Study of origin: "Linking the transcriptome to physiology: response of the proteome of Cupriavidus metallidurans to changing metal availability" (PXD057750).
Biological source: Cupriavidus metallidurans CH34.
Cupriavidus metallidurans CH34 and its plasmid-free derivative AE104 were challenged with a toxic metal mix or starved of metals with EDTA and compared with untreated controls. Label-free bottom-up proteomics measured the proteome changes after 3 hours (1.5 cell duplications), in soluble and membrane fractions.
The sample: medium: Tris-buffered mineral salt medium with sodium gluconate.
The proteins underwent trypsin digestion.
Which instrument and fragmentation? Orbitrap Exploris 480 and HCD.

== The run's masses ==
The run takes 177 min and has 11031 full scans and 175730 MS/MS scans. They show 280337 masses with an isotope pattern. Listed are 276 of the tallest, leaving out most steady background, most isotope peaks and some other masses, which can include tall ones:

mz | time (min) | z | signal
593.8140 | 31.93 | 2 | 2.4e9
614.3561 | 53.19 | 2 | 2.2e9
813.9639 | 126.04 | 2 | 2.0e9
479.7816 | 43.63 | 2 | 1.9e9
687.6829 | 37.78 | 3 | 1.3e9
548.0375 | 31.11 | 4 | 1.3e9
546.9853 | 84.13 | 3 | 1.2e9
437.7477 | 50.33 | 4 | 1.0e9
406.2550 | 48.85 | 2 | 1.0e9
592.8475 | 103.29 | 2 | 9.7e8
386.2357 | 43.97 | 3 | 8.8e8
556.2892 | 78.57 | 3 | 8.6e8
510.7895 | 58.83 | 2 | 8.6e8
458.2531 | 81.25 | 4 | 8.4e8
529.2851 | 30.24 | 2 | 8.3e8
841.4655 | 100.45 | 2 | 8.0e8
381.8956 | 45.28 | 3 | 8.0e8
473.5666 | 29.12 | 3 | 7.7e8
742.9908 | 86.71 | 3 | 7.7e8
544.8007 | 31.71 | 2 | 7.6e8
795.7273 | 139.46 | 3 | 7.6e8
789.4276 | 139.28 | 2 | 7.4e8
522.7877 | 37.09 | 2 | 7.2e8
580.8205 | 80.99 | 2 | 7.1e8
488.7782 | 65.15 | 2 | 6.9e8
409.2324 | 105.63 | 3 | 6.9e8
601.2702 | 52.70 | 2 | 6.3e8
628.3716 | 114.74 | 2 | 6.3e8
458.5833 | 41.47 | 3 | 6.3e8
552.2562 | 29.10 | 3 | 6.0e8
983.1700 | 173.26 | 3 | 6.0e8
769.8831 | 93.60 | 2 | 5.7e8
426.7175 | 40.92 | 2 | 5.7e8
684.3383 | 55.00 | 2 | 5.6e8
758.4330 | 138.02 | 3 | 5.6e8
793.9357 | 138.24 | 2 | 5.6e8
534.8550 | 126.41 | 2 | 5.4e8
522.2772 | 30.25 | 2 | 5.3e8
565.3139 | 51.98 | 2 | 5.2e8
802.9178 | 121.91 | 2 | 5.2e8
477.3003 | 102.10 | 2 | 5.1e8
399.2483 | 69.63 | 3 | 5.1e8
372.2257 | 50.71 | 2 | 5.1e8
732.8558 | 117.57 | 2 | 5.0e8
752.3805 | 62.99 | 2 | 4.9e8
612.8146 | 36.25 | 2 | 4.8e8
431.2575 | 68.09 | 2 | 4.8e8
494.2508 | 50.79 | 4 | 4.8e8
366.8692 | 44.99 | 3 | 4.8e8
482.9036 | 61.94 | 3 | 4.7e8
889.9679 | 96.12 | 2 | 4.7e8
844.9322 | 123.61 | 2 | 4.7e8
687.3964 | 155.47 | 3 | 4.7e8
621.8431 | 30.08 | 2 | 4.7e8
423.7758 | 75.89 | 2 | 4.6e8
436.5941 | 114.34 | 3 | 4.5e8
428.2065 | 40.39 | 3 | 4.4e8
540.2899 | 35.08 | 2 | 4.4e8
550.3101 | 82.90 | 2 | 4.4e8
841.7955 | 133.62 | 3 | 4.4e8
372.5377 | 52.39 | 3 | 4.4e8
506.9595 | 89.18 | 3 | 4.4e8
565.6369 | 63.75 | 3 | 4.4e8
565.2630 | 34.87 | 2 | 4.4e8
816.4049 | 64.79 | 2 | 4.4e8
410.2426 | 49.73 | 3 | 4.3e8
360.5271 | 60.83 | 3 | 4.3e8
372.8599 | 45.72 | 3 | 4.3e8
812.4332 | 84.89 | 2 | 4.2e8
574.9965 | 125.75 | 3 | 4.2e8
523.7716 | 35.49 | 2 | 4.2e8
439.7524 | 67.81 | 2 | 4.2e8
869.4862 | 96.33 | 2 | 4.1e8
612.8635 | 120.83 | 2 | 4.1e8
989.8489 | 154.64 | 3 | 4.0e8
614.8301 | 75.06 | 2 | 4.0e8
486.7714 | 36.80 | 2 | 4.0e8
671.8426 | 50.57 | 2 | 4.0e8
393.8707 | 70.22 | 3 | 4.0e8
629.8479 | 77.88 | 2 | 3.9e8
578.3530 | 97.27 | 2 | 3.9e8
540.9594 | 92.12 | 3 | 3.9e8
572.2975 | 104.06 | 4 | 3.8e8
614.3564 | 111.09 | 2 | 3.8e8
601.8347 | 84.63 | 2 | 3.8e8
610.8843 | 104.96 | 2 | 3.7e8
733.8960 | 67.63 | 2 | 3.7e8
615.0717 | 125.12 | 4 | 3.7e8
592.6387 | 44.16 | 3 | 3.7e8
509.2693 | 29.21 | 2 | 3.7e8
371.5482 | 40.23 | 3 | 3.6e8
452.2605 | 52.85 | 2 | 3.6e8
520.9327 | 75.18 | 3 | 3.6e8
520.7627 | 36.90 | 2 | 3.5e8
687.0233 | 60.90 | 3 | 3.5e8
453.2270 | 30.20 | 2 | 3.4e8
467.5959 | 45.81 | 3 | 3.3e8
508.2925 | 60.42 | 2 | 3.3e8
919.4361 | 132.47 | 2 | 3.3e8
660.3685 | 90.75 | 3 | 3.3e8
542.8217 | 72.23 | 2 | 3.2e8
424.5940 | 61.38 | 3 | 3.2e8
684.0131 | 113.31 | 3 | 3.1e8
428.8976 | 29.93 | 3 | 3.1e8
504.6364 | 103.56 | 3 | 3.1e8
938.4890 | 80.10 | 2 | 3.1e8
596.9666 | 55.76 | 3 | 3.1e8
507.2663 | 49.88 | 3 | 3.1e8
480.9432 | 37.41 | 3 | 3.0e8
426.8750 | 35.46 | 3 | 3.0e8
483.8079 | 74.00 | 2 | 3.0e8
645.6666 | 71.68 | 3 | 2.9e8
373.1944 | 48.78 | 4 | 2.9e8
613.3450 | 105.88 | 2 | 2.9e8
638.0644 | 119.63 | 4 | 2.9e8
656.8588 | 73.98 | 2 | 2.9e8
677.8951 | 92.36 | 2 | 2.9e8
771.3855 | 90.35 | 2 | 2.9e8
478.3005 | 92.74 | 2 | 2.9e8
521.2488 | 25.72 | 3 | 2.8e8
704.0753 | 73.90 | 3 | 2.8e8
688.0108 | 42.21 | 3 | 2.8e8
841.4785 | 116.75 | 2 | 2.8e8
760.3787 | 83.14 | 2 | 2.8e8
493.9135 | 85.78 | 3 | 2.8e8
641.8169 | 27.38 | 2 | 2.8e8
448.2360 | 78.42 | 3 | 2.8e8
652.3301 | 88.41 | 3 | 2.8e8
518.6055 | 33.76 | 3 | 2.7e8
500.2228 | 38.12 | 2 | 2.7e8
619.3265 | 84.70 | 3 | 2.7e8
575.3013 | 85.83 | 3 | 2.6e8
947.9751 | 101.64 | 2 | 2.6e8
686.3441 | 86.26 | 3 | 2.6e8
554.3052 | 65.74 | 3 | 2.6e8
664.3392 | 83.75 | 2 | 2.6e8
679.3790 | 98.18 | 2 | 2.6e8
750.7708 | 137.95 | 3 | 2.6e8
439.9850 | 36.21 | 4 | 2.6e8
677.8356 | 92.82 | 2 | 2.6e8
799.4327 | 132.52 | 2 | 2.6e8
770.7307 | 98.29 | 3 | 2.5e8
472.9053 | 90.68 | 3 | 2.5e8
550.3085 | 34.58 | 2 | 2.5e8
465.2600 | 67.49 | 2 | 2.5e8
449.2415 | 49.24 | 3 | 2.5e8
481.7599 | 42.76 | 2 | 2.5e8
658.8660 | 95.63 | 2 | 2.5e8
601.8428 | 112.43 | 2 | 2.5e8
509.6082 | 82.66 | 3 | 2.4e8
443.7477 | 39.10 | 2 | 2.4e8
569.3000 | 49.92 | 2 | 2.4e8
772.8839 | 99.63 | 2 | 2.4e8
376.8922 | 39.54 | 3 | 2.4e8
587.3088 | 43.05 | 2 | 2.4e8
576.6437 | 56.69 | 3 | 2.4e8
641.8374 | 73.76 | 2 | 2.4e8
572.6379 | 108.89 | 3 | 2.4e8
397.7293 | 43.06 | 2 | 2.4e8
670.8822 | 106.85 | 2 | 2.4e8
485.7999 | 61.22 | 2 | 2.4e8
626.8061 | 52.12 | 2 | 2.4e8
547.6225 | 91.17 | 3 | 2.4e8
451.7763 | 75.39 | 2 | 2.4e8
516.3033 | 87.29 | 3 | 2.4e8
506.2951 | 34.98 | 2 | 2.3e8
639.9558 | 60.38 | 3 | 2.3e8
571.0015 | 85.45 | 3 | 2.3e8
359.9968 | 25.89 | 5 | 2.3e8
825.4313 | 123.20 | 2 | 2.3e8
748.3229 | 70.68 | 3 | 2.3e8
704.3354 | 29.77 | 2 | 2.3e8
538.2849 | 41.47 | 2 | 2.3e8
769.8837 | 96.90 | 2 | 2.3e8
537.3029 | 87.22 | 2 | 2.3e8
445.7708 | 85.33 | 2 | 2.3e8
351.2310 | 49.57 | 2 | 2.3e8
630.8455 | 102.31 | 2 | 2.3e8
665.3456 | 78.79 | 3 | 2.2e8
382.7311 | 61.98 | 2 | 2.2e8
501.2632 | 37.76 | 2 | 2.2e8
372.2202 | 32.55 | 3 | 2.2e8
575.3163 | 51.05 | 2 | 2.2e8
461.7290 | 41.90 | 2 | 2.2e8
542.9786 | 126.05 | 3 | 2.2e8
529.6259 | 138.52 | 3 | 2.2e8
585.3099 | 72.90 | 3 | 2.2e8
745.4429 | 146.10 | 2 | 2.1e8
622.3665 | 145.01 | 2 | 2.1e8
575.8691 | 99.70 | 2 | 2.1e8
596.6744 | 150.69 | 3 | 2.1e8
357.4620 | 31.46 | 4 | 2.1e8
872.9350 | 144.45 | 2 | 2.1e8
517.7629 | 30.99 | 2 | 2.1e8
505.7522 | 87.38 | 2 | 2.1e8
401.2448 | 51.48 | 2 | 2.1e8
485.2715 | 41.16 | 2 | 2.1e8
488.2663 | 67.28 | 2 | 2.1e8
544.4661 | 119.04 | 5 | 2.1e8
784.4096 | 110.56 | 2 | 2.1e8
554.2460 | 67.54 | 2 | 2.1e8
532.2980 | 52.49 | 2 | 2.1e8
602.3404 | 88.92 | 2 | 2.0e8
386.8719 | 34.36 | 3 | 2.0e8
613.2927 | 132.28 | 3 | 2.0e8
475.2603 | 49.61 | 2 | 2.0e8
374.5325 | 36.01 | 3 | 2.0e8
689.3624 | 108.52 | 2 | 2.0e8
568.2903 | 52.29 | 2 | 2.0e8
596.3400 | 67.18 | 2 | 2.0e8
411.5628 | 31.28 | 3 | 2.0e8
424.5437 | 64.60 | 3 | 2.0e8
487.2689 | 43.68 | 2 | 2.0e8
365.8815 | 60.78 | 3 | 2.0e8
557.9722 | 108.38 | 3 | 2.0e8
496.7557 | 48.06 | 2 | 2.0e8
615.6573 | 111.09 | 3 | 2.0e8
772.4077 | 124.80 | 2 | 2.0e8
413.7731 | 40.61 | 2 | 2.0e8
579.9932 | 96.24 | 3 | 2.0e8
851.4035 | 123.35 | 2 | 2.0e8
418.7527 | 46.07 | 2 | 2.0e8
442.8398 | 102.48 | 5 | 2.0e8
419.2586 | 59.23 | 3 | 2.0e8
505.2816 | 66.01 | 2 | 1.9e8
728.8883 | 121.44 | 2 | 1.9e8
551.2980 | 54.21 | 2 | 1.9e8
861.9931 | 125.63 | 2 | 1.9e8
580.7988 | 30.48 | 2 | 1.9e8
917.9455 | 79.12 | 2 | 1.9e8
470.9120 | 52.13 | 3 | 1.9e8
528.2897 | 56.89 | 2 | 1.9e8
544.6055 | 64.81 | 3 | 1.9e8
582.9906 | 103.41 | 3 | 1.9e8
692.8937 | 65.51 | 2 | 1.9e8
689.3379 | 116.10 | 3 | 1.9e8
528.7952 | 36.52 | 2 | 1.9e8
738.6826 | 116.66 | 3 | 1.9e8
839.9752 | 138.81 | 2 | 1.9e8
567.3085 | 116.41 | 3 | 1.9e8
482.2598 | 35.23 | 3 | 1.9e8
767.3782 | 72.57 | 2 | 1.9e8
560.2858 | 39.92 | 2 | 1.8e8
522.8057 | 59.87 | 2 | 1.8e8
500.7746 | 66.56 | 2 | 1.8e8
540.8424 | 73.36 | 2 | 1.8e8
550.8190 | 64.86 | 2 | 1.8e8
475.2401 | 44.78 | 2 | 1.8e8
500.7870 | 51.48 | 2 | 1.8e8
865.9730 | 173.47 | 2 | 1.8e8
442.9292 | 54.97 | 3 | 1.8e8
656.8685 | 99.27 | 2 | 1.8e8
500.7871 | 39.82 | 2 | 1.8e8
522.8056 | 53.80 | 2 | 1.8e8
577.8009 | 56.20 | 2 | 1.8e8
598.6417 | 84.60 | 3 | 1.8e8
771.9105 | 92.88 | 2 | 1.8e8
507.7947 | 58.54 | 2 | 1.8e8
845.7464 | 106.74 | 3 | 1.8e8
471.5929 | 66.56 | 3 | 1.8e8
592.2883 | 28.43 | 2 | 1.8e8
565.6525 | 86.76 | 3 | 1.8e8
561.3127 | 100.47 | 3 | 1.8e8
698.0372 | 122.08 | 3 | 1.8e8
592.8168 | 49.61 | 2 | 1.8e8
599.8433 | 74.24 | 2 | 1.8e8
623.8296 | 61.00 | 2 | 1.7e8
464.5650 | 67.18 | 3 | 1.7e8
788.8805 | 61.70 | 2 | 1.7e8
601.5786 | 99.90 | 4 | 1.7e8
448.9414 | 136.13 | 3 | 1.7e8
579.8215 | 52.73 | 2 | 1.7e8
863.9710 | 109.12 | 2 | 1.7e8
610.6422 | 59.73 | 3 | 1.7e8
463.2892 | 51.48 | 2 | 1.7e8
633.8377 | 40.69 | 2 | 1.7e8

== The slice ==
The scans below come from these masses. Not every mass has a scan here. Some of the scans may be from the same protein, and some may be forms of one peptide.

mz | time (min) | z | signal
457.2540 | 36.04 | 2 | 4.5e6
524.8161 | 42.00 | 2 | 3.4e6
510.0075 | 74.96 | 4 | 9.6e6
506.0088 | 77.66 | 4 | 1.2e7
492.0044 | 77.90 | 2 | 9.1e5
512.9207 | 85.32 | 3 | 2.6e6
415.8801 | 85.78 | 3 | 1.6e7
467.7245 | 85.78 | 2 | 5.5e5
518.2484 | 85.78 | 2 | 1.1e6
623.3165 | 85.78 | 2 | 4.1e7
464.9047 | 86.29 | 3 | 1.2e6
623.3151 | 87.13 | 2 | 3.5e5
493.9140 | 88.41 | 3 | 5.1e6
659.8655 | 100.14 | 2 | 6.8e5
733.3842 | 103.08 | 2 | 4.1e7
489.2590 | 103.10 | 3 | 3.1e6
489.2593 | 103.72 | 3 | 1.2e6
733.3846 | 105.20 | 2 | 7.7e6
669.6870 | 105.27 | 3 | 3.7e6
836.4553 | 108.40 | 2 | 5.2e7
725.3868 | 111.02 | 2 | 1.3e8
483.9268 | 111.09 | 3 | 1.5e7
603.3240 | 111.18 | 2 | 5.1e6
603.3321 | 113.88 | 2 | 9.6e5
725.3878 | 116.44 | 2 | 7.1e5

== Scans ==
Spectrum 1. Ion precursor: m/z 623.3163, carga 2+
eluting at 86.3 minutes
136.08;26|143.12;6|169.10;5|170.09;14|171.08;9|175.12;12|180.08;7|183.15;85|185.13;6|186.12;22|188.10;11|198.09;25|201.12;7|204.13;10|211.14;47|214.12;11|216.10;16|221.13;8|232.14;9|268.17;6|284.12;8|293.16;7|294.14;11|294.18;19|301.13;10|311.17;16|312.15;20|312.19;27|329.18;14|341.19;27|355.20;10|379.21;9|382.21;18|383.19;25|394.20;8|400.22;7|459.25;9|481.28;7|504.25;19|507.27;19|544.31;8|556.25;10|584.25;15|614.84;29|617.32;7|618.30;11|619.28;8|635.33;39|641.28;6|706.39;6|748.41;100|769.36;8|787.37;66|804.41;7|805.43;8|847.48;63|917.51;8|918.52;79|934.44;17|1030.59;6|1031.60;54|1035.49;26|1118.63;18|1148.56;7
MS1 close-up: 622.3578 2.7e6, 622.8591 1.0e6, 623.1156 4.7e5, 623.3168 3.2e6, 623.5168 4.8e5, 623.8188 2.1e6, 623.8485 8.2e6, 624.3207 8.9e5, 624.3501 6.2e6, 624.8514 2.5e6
Fragment assignments:
y2+	204.13
y3+	341.19
y4+	504.25
y5+	619.28
y7+	787.37
y7++	394.20
y8+	934.44
y9+	1035.49
y10+	1148.56
b2+	211.14
b3+	312.19
b4+	459.25
y2-H2O+	186.12
y7-H2O+	769.36
b3-H2O+	294.18
a2+	183.15
int(PAD)	284.12
int(PADYH)	584.25
imm(Y)	136.08
First choice: PLTFPADYHGK (firm)

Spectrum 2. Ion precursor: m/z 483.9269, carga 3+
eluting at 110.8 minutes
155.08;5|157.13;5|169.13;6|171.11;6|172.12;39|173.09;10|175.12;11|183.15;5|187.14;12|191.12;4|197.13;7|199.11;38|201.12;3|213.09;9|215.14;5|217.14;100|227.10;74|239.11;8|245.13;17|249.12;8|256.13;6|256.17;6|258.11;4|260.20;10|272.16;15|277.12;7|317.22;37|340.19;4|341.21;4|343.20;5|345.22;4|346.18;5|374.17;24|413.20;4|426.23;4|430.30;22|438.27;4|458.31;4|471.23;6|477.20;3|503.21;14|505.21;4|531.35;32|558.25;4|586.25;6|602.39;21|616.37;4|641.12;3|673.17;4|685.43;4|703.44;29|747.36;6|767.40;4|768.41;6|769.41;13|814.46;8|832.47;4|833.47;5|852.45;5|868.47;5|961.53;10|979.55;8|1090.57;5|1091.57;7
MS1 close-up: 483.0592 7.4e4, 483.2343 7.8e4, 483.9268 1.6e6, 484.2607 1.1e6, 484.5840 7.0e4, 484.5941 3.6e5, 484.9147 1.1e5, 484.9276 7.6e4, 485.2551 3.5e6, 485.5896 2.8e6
Fragment assignments:
y2+	260.20
y3+	317.22
y4+	430.30
y5+	531.35
y6+	602.39
y7+	703.44
y8+	832.47
y9+	979.55
b2+	245.13
b4+	471.23
y7-H2O+	685.43
y8-H2O+	814.46
y9-H2O+	961.53
y10-H2O+	1090.57
y10-NH3+	1091.57
a2+	217.14
int(TA-H2O)	155.08
int(LG)	171.11
int(TA)	173.09
int(TL-CO)	187.14
int(TL-H2O)	197.13
int(PE-CO)	199.11
int(TL)	215.14
int(PE)	227.10
int(EF-CO)	249.12
int(TLG)	272.16
int(EF)	277.12
int(LPE)	340.19
int(ATLG)	343.20
int(PEF)	374.17
int(PEFE)	503.21
First choice: MLPEFETATLGLK (firm)

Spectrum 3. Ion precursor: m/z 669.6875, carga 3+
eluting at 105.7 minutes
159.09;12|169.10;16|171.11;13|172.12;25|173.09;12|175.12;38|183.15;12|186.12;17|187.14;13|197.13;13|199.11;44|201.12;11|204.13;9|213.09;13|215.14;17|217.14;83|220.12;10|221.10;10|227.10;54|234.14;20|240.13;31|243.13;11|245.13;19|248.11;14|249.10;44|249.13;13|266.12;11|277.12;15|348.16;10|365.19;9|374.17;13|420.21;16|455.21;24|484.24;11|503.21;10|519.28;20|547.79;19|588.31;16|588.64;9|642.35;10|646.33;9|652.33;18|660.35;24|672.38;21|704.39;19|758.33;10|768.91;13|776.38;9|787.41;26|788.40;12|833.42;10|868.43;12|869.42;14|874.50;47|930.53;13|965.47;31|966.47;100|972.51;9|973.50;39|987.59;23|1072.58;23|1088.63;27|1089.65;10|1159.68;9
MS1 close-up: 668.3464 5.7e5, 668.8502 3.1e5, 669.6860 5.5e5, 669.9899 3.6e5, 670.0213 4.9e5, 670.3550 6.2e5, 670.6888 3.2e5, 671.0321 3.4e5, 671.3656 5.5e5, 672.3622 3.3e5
Relative to scan 2, this peptide measures about 557.28 Da heavier. Shared peaks include that scan's b2+. Shifted by that mass: that scan's y3+ to 874.50 (y8+ here), y4+ to 987.59 (y9+ here), y5+ to 1088.63 (y10+ here), y6+ to 1159.68 (y11+ here).
Fragment assignments:
y2+	234.14
y4+	420.21
y5+	519.28
y6+	704.39
y8+	874.50
y9+	987.59
y10+	1088.63
y11+	1159.68
y14++	768.91
y16+++	588.31
b2+	245.13
y3-H2O++	173.09
a2+	217.14
int(PEF)	374.17
int(PEFE)	503.21
First choice: MLPEFETATLGLK[+57.0215]VGESK (good)

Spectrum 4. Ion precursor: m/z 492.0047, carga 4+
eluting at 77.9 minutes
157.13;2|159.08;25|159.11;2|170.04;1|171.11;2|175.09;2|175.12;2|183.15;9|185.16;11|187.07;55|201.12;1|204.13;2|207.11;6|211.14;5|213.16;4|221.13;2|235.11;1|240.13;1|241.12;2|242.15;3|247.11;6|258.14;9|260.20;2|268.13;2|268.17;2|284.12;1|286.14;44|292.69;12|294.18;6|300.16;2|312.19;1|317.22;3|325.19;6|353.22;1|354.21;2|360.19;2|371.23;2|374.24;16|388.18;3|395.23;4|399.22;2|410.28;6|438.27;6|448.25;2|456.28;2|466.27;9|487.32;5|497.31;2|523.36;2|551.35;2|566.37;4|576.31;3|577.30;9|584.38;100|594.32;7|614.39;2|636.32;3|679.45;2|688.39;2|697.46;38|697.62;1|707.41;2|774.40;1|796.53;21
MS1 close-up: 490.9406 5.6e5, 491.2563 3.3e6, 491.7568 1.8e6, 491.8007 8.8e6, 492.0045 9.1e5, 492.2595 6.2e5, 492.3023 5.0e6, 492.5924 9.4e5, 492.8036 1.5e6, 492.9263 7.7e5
Fragment assignments: -
First choice: none found

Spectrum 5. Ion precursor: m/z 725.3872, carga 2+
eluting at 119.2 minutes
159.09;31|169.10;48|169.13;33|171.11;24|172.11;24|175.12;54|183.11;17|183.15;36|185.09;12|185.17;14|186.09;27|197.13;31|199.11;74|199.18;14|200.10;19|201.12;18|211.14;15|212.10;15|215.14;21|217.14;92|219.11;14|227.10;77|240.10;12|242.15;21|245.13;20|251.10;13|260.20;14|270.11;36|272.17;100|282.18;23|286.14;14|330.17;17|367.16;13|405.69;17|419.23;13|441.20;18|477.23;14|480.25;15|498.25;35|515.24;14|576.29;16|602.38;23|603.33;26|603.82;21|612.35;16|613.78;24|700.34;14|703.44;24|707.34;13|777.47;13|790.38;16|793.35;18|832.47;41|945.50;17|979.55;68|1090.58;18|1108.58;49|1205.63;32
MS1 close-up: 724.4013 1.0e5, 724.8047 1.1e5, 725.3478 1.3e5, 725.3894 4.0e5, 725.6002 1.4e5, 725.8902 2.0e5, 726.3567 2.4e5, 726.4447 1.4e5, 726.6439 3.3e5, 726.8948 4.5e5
The same neutral mass as scan 2, at another charge, but 8 min later. Recurring here: that scan's b2+, y2+, y6+, y7+, y8+ and y9+.
Fragment assignments:
y2+	260.20
y6+	602.38
y7+	703.44
y8+	832.47
y9+	979.55
y10+	1108.58
y11+	1205.63
y11++	603.33
b2+	245.13
y10-H2O+	1090.58
a2+	217.14
First choice: MLPEFETATLGLK (firm)

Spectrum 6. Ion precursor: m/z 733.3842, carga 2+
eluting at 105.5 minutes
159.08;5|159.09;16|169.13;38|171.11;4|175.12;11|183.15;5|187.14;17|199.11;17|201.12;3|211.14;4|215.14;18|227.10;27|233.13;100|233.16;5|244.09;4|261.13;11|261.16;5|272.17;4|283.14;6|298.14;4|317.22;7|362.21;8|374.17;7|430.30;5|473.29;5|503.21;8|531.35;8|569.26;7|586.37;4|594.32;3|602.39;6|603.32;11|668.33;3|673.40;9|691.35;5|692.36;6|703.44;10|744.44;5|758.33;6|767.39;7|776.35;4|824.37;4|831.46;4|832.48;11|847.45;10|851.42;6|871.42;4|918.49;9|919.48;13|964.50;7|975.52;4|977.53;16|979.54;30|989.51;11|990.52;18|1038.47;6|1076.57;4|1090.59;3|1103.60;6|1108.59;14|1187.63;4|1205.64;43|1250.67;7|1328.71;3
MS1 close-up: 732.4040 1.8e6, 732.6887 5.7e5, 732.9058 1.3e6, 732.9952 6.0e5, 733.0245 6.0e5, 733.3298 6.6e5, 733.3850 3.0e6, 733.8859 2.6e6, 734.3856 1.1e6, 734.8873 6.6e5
Against scan 5, this peptide measures about 15.99 Da heavier. Recurring here: scan 5's y6+, y7+, y8+, y9+, y10+, y11+ and y11++. Shifted by that mass: that scan's b2+ to 261.13.
Fragment assignments:
y3+	317.22
y4+	430.30
y5+	531.35
y6+	602.39
y7+	703.44
y8+	832.48
y9+	979.54
y10+	1108.59
y11+	1205.64
y11++	603.32
b2+	261.13
y11-H2O+	1187.63
y11-H2O++	594.32
b8-CH4SO+	871.42
a2+	233.13
int(PEF)	374.17
int(PEFE)	503.21
First choice: M[+15.9949]LPEFETATLGLK (firm)
Likely also present: TIFIAAGVGSFQPR, charge 2, m/z 732.40; its peaks: y1+ 175.12, b2+ 215.14, y2+ 272.17, b3+ 362.21, y6+ 691.35, y8+ 847.45, y10+ 989.51

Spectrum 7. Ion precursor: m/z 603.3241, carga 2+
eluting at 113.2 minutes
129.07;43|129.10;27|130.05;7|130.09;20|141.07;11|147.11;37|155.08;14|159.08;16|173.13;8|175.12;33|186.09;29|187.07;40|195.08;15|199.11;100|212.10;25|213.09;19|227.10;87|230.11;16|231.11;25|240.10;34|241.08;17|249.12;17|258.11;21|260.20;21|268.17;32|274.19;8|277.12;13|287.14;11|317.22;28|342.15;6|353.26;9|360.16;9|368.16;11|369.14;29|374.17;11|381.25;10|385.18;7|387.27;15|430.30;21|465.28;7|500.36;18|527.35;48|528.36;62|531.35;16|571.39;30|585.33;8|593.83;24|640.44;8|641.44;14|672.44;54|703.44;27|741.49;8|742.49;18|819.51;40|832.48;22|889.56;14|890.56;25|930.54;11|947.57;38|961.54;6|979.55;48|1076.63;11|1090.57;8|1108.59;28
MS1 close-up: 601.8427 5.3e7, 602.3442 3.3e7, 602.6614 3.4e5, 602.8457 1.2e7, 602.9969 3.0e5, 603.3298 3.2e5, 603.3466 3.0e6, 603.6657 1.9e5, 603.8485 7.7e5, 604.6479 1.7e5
Relative to scan 2, the neutral mass is about 244.13 Da lighter. Shared peaks include that scan's y2+, y3+, y4+, y5+, y7+, y8+ and y9+. Shifted by that mass: scan 2's b4+ to 227.10 (b2+ here).
Fragment assignments:
y1+	147.11
y2+	260.20
y3+	317.22
y4+	430.30
y5+	531.35
y7+	703.44
y8+	832.48
y9+	979.55
y10+	1108.59
b2+	227.10
b3+	374.17
y1-H2O+	129.10
y1-NH3+	130.09
y9-H2O+	961.54
y10-H2O+	1090.57
a2+	199.11
First choice: PEFETATLGLK (firm)

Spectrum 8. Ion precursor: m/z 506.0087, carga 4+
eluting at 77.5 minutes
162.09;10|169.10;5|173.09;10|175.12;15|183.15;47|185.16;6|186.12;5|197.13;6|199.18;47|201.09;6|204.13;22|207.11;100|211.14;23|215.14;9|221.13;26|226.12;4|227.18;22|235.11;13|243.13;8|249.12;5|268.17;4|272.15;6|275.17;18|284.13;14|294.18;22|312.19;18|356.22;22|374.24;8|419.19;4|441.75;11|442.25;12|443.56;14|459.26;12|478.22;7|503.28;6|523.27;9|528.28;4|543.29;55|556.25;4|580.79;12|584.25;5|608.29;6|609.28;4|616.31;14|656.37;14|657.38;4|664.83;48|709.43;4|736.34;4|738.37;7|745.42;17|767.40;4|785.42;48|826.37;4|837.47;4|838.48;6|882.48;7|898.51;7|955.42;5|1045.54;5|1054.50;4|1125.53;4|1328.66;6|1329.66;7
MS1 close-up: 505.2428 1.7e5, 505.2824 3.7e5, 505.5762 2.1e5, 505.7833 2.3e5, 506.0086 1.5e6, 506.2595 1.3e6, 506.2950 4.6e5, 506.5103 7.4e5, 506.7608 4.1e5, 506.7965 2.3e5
Fragment assignments:
y2+	204.13
y3+	275.17
y4+	374.24
y5+	503.28
y7+	745.42
y8+	882.48
y8++	441.75
y9+	1045.54
y9++	523.27
y10++	580.79
y11++	616.31
y12+	1328.66
y12++	664.83
y12+++	443.56
y13++	738.37
b2+	235.11
y2-H2O+	186.12
b5-H2O+	528.28
a2+	207.11
int(PAD)	284.13
int(PLT-H2O)	294.18
int(PLT)	312.19
int(FPLT)	459.26
int(PADYH)	584.25
y8++ isotope	442.25
y12+ isotope	1329.66
First choice: SFPLTFPADYHGK[+57.0215]EVAGK (fair)

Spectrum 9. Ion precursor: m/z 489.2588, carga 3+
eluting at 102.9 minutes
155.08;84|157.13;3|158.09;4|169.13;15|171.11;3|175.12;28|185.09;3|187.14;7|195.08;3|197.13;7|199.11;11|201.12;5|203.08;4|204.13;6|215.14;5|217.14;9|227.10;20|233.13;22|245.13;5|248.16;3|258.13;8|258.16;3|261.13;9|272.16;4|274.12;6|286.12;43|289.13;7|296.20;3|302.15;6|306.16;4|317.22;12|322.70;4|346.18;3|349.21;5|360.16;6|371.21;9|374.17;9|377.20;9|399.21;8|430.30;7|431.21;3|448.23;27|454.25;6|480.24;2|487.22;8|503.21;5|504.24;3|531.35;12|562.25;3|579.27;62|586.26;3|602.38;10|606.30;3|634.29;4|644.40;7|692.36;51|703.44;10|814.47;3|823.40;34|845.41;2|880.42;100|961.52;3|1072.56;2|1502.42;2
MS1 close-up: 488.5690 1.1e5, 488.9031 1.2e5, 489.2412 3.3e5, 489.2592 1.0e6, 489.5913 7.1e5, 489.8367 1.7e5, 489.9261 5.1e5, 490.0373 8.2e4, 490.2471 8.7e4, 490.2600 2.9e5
Same neutral mass as scan 6, at another charge, but 3 min earlier. Shared peaks include that scan's b2+, y3+, y4+, y5+, y6+ and y7+.
Fragment assignments:
y3+	317.22
y4+	430.30
y5+	531.35
y6+	602.38
y7+	703.44
b2+	261.13
b4+	487.22
b5+	634.29
y8-H2O+	814.47
y9-H2O+	961.52
b2-CH4SO+	197.13
a2+	233.13
a5+	606.30
First choice: M[+15.9949]LPEFETATLGLK (good)

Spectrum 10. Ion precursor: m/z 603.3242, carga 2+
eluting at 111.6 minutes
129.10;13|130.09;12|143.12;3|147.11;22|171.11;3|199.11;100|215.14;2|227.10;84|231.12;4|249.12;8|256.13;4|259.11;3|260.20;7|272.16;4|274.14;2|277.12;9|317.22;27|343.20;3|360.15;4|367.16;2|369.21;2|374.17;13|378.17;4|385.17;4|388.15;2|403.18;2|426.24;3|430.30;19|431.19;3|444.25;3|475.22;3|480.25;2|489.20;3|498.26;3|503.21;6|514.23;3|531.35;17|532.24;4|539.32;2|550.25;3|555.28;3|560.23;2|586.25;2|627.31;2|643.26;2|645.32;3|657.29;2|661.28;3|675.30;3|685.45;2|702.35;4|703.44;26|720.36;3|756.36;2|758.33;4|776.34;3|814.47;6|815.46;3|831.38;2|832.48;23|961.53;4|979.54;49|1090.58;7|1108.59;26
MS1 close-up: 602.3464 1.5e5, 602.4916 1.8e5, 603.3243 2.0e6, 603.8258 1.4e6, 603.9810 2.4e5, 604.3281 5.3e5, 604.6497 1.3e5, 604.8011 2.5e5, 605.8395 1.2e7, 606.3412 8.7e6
The same precursor as scan 7, but 2 min earlier. Recurring here: that scan's y2+, y3+, y4+, y5+, y7+, y8+, y9+ and y10+.
Fragment assignments:
y1+	147.11
y2+	260.20
y3+	317.22
y4+	430.30
y5+	531.35
y7+	703.44
y8+	832.48
y9+	979.54
y10+	1108.59
b2+	227.10
b3+	374.17
b4+	503.21
b6+	675.30
b7+	776.34
y1-H2O+	129.10
y1-NH3+	130.09
y8-H2O+	814.47
y8-NH3+	815.46
y9-H2O+	961.53
y10-H2O+	1090.58
b5-H2O+	586.25
b6-H2O+	657.29
b7-H2O+	758.33
a2+	199.11
a4+	475.22
int(LG-CO)	143.12
int(LG)	171.11
int(TL)	215.14
int(EF-CO)	249.12
int(TAT-H2O)	256.13
int(EF-H2O)	259.11
int(TLG)	272.16
int(TAT)	274.14
int(EF)	277.12
int(ATLG)	343.20
int(FET-H2O)	360.15
int(FET)	378.17
int(ETAT)	403.18
First choice: PEFETATLGLK (firm)

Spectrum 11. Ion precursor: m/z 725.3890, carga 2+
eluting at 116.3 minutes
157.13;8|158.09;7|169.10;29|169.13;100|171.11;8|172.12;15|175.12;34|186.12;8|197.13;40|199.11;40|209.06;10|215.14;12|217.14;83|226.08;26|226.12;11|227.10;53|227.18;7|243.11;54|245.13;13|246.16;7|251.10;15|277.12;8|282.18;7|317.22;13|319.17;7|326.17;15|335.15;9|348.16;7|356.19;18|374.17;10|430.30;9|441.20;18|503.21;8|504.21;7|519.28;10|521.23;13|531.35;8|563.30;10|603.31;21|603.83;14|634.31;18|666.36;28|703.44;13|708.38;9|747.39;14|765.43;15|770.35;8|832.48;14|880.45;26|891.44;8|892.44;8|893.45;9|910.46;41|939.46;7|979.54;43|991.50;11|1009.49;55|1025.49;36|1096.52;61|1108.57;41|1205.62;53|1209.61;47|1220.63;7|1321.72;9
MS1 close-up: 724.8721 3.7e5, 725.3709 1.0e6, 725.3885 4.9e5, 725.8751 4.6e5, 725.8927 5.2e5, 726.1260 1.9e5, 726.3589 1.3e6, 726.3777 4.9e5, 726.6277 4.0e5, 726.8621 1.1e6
The same precursor as scan 5, but 3 min earlier. The peaks in common include that scan's b2+, y7+, y8+ and y9+.
Fragment assignments:
y3+	317.22
y4+	430.30
y5+	531.35
y7+	703.44
y8+	832.48
y9+	979.54
b2+	245.13
a2+	217.14
int(PEF)	374.17
int(PEFE)	503.21
First choice: MLPEFETATLGLK (firm)

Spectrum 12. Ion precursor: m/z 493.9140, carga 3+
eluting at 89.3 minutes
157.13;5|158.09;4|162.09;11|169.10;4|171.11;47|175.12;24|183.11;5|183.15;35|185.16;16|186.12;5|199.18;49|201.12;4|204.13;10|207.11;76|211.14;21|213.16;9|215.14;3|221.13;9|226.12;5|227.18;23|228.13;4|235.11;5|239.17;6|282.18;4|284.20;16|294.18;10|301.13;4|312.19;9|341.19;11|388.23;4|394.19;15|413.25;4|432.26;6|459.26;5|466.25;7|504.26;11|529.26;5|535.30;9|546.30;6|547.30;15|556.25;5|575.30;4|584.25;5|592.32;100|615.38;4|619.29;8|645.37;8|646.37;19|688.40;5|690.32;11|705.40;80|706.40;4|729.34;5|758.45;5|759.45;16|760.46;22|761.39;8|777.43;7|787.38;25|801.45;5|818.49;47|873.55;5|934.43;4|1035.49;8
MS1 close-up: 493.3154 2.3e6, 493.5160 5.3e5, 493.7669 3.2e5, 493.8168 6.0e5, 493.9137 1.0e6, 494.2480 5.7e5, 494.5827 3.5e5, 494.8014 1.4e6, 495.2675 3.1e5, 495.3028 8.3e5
Compared with scan 1, this peptide measures about 234.10 Da heavier. Recurring here: scan 1's y2+, y3+, y4+, y5+, y7+, y7++, y8+ and y9+. Shifted by that mass: scan 1's b3+ to 546.30 (b5+ here).
Fragment assignments:
y2+	204.13
y3+	341.19
y4+	504.26
y5+	619.29
y6+	690.32
y7+	787.38
y7++	394.19
y8+	934.43
y9+	1035.49
b2+	235.11
b5+	546.30
y2-H2O+	186.12
a2+	207.11
int(PLT-H2O)	294.18
int(PLT)	312.19
int(FPLT)	459.26
int(PADYH)	584.25
First choice: SFPLTFPADYHGK (firm)

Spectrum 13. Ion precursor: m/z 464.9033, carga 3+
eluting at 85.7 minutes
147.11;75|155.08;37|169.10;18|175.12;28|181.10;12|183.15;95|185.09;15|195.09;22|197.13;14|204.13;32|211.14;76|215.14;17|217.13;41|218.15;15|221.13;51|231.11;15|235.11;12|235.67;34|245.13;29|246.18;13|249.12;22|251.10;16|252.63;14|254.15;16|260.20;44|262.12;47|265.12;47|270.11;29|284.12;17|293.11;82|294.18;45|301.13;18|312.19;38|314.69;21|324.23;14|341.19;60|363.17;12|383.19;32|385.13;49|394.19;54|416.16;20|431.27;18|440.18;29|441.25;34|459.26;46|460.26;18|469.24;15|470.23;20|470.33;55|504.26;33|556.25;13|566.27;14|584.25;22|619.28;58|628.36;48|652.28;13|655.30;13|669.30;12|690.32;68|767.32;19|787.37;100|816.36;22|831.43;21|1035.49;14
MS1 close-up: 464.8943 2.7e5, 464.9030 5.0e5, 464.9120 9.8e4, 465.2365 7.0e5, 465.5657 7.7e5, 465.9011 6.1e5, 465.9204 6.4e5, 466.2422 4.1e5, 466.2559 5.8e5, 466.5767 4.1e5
Against scan 12, this peptide measures about 87.03 Da lighter. The peaks in common include scan 12's y2+, y3+, y4+, y5+, y6+, y7+, y7++ and y9+. Shifted by that mass: that scan's b5+ to 459.26 (b4+ here).
Fragment assignments:
y1+	147.11
y2+	204.13
y3+	341.19
y4+	504.26
y4++	252.63
y5+	619.28
y6+	690.32
y7+	787.37
y7++	394.19
y9+	1035.49
b2+	245.13
b4+	459.26
y10-NH3++	566.27
b4-H2O+	441.25
a2+	217.13
a4+	431.27
int(PAD)	284.12
int(PLT-H2O)	294.18
int(PLT)	312.19
int(DYH)	416.16
int(PADYH)	584.25
First choice: FPLTFPADYHGK (firm)

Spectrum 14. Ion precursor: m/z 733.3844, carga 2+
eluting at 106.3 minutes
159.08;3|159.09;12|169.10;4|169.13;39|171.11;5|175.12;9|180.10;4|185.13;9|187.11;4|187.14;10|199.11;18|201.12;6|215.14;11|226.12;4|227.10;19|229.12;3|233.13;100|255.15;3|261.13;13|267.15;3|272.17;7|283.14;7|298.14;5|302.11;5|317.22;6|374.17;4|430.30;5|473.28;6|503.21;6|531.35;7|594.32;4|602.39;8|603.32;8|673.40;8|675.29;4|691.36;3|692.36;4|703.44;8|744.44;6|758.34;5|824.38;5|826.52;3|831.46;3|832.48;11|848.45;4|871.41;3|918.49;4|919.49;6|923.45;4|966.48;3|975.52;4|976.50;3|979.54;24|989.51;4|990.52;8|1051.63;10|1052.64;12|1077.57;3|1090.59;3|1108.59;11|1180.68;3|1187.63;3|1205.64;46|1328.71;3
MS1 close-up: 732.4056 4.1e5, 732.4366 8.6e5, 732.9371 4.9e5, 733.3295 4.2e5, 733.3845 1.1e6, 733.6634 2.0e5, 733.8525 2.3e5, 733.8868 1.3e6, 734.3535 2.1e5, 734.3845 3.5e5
The same neutral mass as scan 9, at another charge, but 3 min later. Shared peaks include scan 9's b2+, y3+, y4+, y5+, y6+ and y7+.
Fragment assignments:
y3+	317.22
y4+	430.30
y5+	531.35
y6+	602.39
y7+	703.44
y8+	832.48
y9+	979.54
y10+	1108.59
y11+	1205.64
y11++	603.32
b2+	261.13
y10-H2O+	1090.59
y11-H2O+	1187.63
y11-H2O++	594.32
b8-CH4SO+	871.41
a2+	233.13
int(LG)	171.11
int(TL-CO)	187.14
int(PE-CO)	199.11
int(TL)	215.14
int(PE)	227.10
int(PEF)	374.17
int(PEFE)	503.21
First choice: M[+15.9949]LPEFETATLGLK (firm)

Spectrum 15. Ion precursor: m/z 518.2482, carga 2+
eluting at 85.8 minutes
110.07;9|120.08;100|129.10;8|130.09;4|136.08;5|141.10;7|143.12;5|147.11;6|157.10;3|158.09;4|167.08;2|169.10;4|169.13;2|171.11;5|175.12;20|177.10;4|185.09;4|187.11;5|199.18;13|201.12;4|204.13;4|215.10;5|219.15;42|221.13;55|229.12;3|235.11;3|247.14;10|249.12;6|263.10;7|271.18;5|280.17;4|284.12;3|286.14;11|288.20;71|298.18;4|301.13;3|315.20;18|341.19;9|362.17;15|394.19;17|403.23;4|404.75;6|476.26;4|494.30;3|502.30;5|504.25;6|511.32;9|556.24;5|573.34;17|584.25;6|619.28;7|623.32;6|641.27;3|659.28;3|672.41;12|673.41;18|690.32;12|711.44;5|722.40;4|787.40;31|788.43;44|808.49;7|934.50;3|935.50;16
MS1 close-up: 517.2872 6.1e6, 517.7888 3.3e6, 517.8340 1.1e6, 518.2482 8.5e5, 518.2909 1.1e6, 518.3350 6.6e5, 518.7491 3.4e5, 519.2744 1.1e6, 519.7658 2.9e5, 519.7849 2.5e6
Against scan 1, the neutral mass is about 210.14 Da lighter. The two peak together, so the shorter may have broken off the longer in the ion source. The peaks in common include that scan's y2+, y3+, y4+, y5+ and y7++. Shifted by that mass: scan 1's b4+ to 249.12 (b2+ here).
Fragment assignments:
y1+	147.11
y2+	204.13
y3+	341.19
y4+	504.25
y5+	619.28
y6+	690.32
y7++	394.19
b2+	249.12
y1-H2O+	129.10
y1-NH3+	130.09
y2-NH3+	187.11
a2+	221.13
int(PAD)	284.12
int(PADYH)	584.25
imm(H)	110.07
imm(F)	120.08
imm(Y)	136.08
First choice: TFPADYHGK (good)

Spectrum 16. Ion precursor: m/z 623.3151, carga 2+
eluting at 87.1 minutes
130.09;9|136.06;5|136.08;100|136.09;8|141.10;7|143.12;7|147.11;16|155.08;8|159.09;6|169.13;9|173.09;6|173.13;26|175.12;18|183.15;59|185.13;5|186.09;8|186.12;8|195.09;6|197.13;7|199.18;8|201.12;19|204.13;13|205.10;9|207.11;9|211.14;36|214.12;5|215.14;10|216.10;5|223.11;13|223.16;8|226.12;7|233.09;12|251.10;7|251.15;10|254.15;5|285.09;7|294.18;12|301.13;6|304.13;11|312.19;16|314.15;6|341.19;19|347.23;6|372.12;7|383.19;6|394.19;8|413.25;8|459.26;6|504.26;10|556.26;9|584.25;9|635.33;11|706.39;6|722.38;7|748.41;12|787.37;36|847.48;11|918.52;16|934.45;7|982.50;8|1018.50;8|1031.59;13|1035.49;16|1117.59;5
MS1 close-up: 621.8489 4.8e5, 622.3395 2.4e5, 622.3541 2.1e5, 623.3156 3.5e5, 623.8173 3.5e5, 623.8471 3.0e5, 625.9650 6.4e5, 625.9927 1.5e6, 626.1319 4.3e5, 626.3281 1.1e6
Same precursor as scan 1. The peaks in common include that scan's b4+, y2+, y3+, y4+, y7+, y7++, y8+ and y9+.
Fragment assignments:
y1+	147.11
y2+	204.13
y3+	341.19
y4+	504.26
y7+	787.37
y7++	394.19
y8+	934.45
y9+	1035.49
b2+	211.14
b3+	312.19
b4+	459.26
y1-NH3+	130.09
y2-H2O+	186.12
b3-H2O+	294.18
a2+	183.15
int(HG)	195.09
int(LT-H2O)	197.13
int(LT)	215.14
int(PADYH)	584.25
imm(Y)	136.08
First choice: PLTFPADYHGK (firm)

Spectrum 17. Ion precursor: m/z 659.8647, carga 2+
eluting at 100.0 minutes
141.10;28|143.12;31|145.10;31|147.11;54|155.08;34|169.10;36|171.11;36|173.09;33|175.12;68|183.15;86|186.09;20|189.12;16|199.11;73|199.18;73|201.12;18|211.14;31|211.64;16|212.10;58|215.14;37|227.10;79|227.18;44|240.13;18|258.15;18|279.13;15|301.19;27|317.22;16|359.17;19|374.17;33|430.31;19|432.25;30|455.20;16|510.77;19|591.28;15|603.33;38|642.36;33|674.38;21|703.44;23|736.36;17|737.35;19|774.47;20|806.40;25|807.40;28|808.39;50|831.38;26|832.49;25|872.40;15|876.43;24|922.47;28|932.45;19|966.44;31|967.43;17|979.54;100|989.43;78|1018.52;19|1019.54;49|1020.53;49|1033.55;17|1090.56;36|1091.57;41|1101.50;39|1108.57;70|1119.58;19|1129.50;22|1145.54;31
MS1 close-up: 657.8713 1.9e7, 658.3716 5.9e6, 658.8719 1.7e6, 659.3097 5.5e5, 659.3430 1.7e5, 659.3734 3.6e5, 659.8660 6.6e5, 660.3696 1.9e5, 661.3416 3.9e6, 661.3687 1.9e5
Against scan 10, this peptide measures about 113.08 Da heavier. Recurring here: scan 10's y1+, y3+, y4+, y7+, y8+, y9+ and y10+.
Fragment assignments:
y1+	147.11
y3+	317.22
y4+	430.31
y7+	703.44
y8+	832.49
y9+	979.54
y10+	1108.57
y11++	603.33
b2+	211.14
y10-H2O+	1090.56
y10-NH3+	1091.57
a2+	183.15
int(PEF)	374.17
First choice: LPEFETATLGLK (firm)

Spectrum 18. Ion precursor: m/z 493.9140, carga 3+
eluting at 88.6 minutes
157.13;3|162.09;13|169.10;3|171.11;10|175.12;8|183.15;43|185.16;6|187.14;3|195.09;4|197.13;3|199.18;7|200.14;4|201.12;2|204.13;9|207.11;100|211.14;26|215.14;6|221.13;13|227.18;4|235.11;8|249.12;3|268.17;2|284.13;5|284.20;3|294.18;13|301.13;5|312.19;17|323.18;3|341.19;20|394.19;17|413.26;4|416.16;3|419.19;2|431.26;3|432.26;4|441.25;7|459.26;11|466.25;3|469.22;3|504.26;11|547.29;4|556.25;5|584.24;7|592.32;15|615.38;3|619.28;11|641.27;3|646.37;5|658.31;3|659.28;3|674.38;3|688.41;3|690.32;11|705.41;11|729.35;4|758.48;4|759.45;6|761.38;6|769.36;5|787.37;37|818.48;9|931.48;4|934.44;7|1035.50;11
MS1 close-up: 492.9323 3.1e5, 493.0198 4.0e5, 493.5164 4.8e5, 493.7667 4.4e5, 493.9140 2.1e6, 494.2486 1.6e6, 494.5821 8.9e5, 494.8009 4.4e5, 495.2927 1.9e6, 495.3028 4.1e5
The same precursor as scan 12. Recurring here: that scan's y3+, y4+, y5+, y6+, y7+, y7++, y8+ and y9+.
Fragment assignments:
y2+	204.13
y3+	341.19
y4+	504.26
y5+	619.28
y6+	690.32
y7+	787.37
y7++	394.19
y8+	934.44
y9+	1035.50
b2+	235.11
y3-H2O+	323.18
y7-H2O+	769.36
b12-H2O++	658.31
a2+	207.11
int(PA)	169.10
int(PL-CO)	183.15
int(LT-CO)	187.14
int(HG)	195.09
int(LT-H2O)	197.13
int(PL)	211.14
int(LT)	215.14
int(TF-CO)	221.13
int(TF)	249.12
int(PAD)	284.13
int(PLT-H2O)	294.18
int(YH)	301.13
int(PLT)	312.19
int(DYH)	416.16
int(FPLT)	459.26
int(PADYH)	584.24
int(PADYHG)	641.27
First choice: SFPLTFPADYHGK (firm)

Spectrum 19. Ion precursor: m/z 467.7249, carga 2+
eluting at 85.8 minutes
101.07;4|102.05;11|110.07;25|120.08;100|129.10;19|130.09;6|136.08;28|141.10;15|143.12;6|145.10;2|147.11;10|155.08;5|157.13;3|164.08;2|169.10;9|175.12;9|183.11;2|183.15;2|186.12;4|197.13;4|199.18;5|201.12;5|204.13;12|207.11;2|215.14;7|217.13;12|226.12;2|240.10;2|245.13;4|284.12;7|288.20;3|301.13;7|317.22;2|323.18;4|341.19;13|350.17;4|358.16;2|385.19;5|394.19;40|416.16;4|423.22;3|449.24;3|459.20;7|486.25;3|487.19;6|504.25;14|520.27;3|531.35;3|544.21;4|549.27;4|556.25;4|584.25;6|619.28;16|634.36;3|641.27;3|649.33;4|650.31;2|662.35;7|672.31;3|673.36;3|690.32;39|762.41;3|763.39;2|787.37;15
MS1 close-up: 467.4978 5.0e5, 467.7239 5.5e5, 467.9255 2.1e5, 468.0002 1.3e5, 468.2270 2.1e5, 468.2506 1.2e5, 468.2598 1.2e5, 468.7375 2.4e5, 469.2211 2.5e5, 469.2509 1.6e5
Against scan 15, the neutral mass is about 101.05 Da lighter. The two peak together, so the shorter may have broken off the longer in the ion source. Recurring here: scan 15's y1+, y2+, y3+, y4+, y5+, y6+ and y7++.
Fragment assignments:
y1+	147.11
y2+	204.13
y3+	341.19
y4+	504.25
y5+	619.28
y6+	690.32
y7+	787.37
y7++	394.19
b2+	245.13
y1-H2O+	129.10
y1-NH3+	130.09
y2-H2O+	186.12
y3-H2O+	323.18
y6-H2O+	672.31
y7-H2O++	385.19
a2+	217.13
int(PA-CO)	141.10
int(PA)	169.10
int(PAD)	284.12
int(YH)	301.13
int(DYH)	416.16
int(ADYH)	487.19
int(PADYH)	584.25
int(PADYHG)	641.27
imm(H)	110.07
imm(F)	120.08
imm(Y)	136.08
First choice: FPADYHGK (firm)

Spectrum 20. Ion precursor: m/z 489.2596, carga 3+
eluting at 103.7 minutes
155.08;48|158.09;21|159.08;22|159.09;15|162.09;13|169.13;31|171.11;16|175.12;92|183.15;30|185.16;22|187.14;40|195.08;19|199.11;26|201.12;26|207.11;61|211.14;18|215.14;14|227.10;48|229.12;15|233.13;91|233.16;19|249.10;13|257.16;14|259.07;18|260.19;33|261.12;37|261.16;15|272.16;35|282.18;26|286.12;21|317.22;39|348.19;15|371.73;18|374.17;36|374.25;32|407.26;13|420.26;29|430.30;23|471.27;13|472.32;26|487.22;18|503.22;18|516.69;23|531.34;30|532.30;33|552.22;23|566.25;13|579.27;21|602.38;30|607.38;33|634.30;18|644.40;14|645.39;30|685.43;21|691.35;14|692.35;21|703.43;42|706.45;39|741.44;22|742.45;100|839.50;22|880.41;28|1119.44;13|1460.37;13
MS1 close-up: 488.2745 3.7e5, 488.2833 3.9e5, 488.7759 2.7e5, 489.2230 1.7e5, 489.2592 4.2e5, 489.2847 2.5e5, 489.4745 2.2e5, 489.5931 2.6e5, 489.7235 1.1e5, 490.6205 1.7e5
Same precursor as scan 9. The peaks in common include scan 9's b2+, b4+, y3+, y4+, y5+, y6+ and y7+.
Fragment assignments:
y2+	260.19
y3+	317.22
y4+	430.30
y5+	531.34
y6+	602.38
y7+	703.43
b2+	261.12
b4+	487.22
a2+	233.13
int(PEF)	374.17
First choice: M[+15.9949]LPEFETATLGLK (firm)

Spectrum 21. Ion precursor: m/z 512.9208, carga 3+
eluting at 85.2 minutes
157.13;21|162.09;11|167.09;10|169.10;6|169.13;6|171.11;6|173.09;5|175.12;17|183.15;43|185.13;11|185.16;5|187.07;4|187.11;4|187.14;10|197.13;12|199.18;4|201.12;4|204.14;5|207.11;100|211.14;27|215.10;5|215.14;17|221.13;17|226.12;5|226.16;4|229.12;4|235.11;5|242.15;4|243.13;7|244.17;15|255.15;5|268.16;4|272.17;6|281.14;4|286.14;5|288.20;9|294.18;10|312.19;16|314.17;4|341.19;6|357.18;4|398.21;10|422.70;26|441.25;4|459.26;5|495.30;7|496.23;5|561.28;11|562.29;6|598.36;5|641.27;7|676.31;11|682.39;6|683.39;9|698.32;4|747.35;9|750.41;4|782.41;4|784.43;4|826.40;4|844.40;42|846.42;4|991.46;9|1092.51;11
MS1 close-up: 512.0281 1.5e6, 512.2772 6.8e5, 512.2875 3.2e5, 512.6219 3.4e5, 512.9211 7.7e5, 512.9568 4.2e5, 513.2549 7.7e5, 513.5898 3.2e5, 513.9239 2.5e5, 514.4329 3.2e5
Against scan 12, this peptide measures about 57.02 Da heavier. Shared peaks include that scan's b2+ and y2+. Shifted by that mass: scan 12's y3+ to 398.21, y4+ to 561.28, y5+ to 676.31, y6+ to 747.35, y7+ to 844.40.
Fragment assignments:
y2+	204.14
y3+	398.21
y4+	561.28
y4++	281.14
y5+	676.31
y6+	747.35
y7+	844.40
y7++	422.70
y8+	991.46
y8++	496.23
y9+	1092.51
b2+	235.11
y2-NH3+	187.11
y7-H2O+	826.40
a2+	207.11
int(PLT-H2O)	294.18
int(PLT)	312.19
int(PADYH[+57.0215])	641.27
First choice: SFPLTFPADYH[+57.0215]GK (fair) or SFPLTFPADYHGK[+57.0215] (speculative)
The peaks do not settle the modification site.

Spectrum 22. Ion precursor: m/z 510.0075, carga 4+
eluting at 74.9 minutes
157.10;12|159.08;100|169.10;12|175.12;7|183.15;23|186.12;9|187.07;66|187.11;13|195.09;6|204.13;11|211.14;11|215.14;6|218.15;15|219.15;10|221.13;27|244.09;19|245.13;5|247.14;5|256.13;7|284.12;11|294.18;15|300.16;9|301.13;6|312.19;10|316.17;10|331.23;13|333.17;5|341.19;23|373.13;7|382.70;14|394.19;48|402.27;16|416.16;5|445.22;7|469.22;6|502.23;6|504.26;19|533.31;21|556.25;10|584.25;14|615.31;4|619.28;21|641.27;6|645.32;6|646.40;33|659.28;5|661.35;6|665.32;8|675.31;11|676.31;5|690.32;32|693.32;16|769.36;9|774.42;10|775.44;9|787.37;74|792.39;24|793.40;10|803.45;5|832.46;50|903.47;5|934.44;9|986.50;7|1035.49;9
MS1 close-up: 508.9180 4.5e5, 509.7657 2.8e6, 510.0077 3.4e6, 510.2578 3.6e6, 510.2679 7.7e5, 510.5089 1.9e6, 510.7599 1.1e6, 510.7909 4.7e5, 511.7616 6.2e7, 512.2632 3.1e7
Relative to scan 12, this peptide measures about 557.28 Da heavier. Recurring here: scan 12's y3+, y4+, y5+, y6+, y7+, y7++, y8+ and y9+. Shifted by that mass: scan 12's b2+ to 792.39 (b7+ here).
Fragment assignments:
y2+	204.13
y3+	341.19
y4+	504.26
y5+	619.28
y6+	690.32
y7+	787.37
y7++	394.19
y8+	934.44
y9+	1035.49
b2+	157.10
b6+	645.32
b7+	792.39
b8++	445.22
y2-H2O+	186.12
y2-NH3+	187.11
y7-H2O+	769.36
int(PAD)	284.12
int(PLT-H2O)	294.18
int(PLT)	312.19
int(FPA)	316.17
int(DYH)	416.16
int(PADYH)	584.25
int(PADYHG)	641.27
First choice: VGESK[+57.0215]SFPLTFPADYHGK (tentative) or [+57.0215]-VGESKSFPLTFPADYHGK (speculative)
The peaks do not settle the modification site.

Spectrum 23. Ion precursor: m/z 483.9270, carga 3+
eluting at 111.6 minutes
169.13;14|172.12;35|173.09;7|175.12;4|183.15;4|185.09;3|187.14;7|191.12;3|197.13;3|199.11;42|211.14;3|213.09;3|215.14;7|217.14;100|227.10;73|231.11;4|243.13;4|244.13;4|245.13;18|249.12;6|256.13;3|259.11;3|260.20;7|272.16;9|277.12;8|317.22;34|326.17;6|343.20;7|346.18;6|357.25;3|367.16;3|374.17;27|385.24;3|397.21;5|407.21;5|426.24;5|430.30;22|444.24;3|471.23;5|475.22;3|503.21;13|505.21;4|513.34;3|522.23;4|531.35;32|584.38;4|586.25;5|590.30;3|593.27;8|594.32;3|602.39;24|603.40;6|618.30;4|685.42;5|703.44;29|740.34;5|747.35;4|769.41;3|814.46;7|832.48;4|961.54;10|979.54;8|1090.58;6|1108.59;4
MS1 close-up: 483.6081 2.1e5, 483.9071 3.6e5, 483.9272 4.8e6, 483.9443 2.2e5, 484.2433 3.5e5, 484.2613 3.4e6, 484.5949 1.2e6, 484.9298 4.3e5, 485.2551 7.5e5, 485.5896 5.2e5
Same precursor as scan 2. Shared peaks include scan 2's y2+, y3+, y4+, y5+, y6+, y7+, y8+ and y9+.
Fragment assignments:
y2+	260.20
y3+	317.22
y4+	430.30
y5+	531.35
y6+	602.39
y7+	703.44
y8+	832.48
y9+	979.54
y10+	1108.59
b2+	245.13
b4+	471.23
b5+	618.30
y5-H2O+	513.34
y6-H2O+	584.38
y7-H2O+	685.42
y8-H2O+	814.46
y9-H2O+	961.54
y10-H2O+	1090.58
y11-H2O++	594.32
a2+	217.14
a5+	590.30
int(TA)	173.09
int(LP-CO)	183.15
int(TL-CO)	187.14
int(TL-H2O)	197.13
int(PE-CO)	199.11
int(LP)	211.14
int(TL)	215.14
int(PE)	227.10
int(EF-CO)	249.12
int(EF-H2O)	259.11
int(TLG)	272.16
int(EF)	277.12
int(ATLG)	343.20
int(PEF)	374.17
int(TLGL)	385.24
int(PEFE)	503.21
First choice: MLPEFETATLGLK (firm)
Likely also present: LEAPLDAFADTMR, charge 3, m/z 483.91; its peaks: y1+ 175.12, b2+ 243.13, y3+ 407.21, y4+ 522.23, y5+ 593.27, y6+ 740.34

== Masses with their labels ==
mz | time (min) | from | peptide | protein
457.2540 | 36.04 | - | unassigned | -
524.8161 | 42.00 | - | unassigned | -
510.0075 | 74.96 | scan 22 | VGESK[+57.0215]SFPLTFPADYHGK (uncertain) | tig, if the peptide is right
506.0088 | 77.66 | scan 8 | SFPLTFPADYHGK[+57.0215]EVAGK (uncertain) | tig, if the peptide is right
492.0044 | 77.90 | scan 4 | unassigned | -
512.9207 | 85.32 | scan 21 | SFPLTFPADYH[+57.0215]GK (uncertain) | tig, if the peptide is right
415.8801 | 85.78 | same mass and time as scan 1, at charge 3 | PLTFPADYHGK | tig
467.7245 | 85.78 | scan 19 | FPADYHGK | tig
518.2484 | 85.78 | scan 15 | TFPADYHGK | tig
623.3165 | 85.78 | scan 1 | PLTFPADYHGK | tig
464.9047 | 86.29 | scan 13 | FPLTFPADYHGK | tig
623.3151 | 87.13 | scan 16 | PLTFPADYHGK | tig
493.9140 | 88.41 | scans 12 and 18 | SFPLTFPADYHGK | tig
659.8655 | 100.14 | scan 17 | LPEFETATLGLK | tig
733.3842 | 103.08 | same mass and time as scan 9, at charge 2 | M[+15.9949]LPEFETATLGLK | tig
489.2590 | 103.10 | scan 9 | M[+15.9949]LPEFETATLGLK | tig
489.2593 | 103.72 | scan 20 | M[+15.9949]LPEFETATLGLK | tig
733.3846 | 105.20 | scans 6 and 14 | M[+15.9949]LPEFETATLGLK | tig
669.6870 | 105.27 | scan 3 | MLPEFETATLGLK[+57.0215]VGESK | tig
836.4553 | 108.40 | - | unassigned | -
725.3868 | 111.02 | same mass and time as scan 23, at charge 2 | MLPEFETATLGLK | tig
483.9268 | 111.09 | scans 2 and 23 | MLPEFETATLGLK | tig
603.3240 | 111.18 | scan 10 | PEFETATLGLK | tig
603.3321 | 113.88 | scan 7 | PEFETATLGLK | tig
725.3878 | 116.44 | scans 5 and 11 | MLPEFETATLGLK | tig

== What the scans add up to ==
- Scans 1, 2, 3, 5, 6, 7, 9, 10, 11, 12, 13, 14, 15, 16, 17, 18, 19, 20 and 23: 9 peptides of Trigger factor (tig, Q1LM61). These scans cover residues 206-236 of its 449 residues. Scans 8, 21 and 22 may belong here too.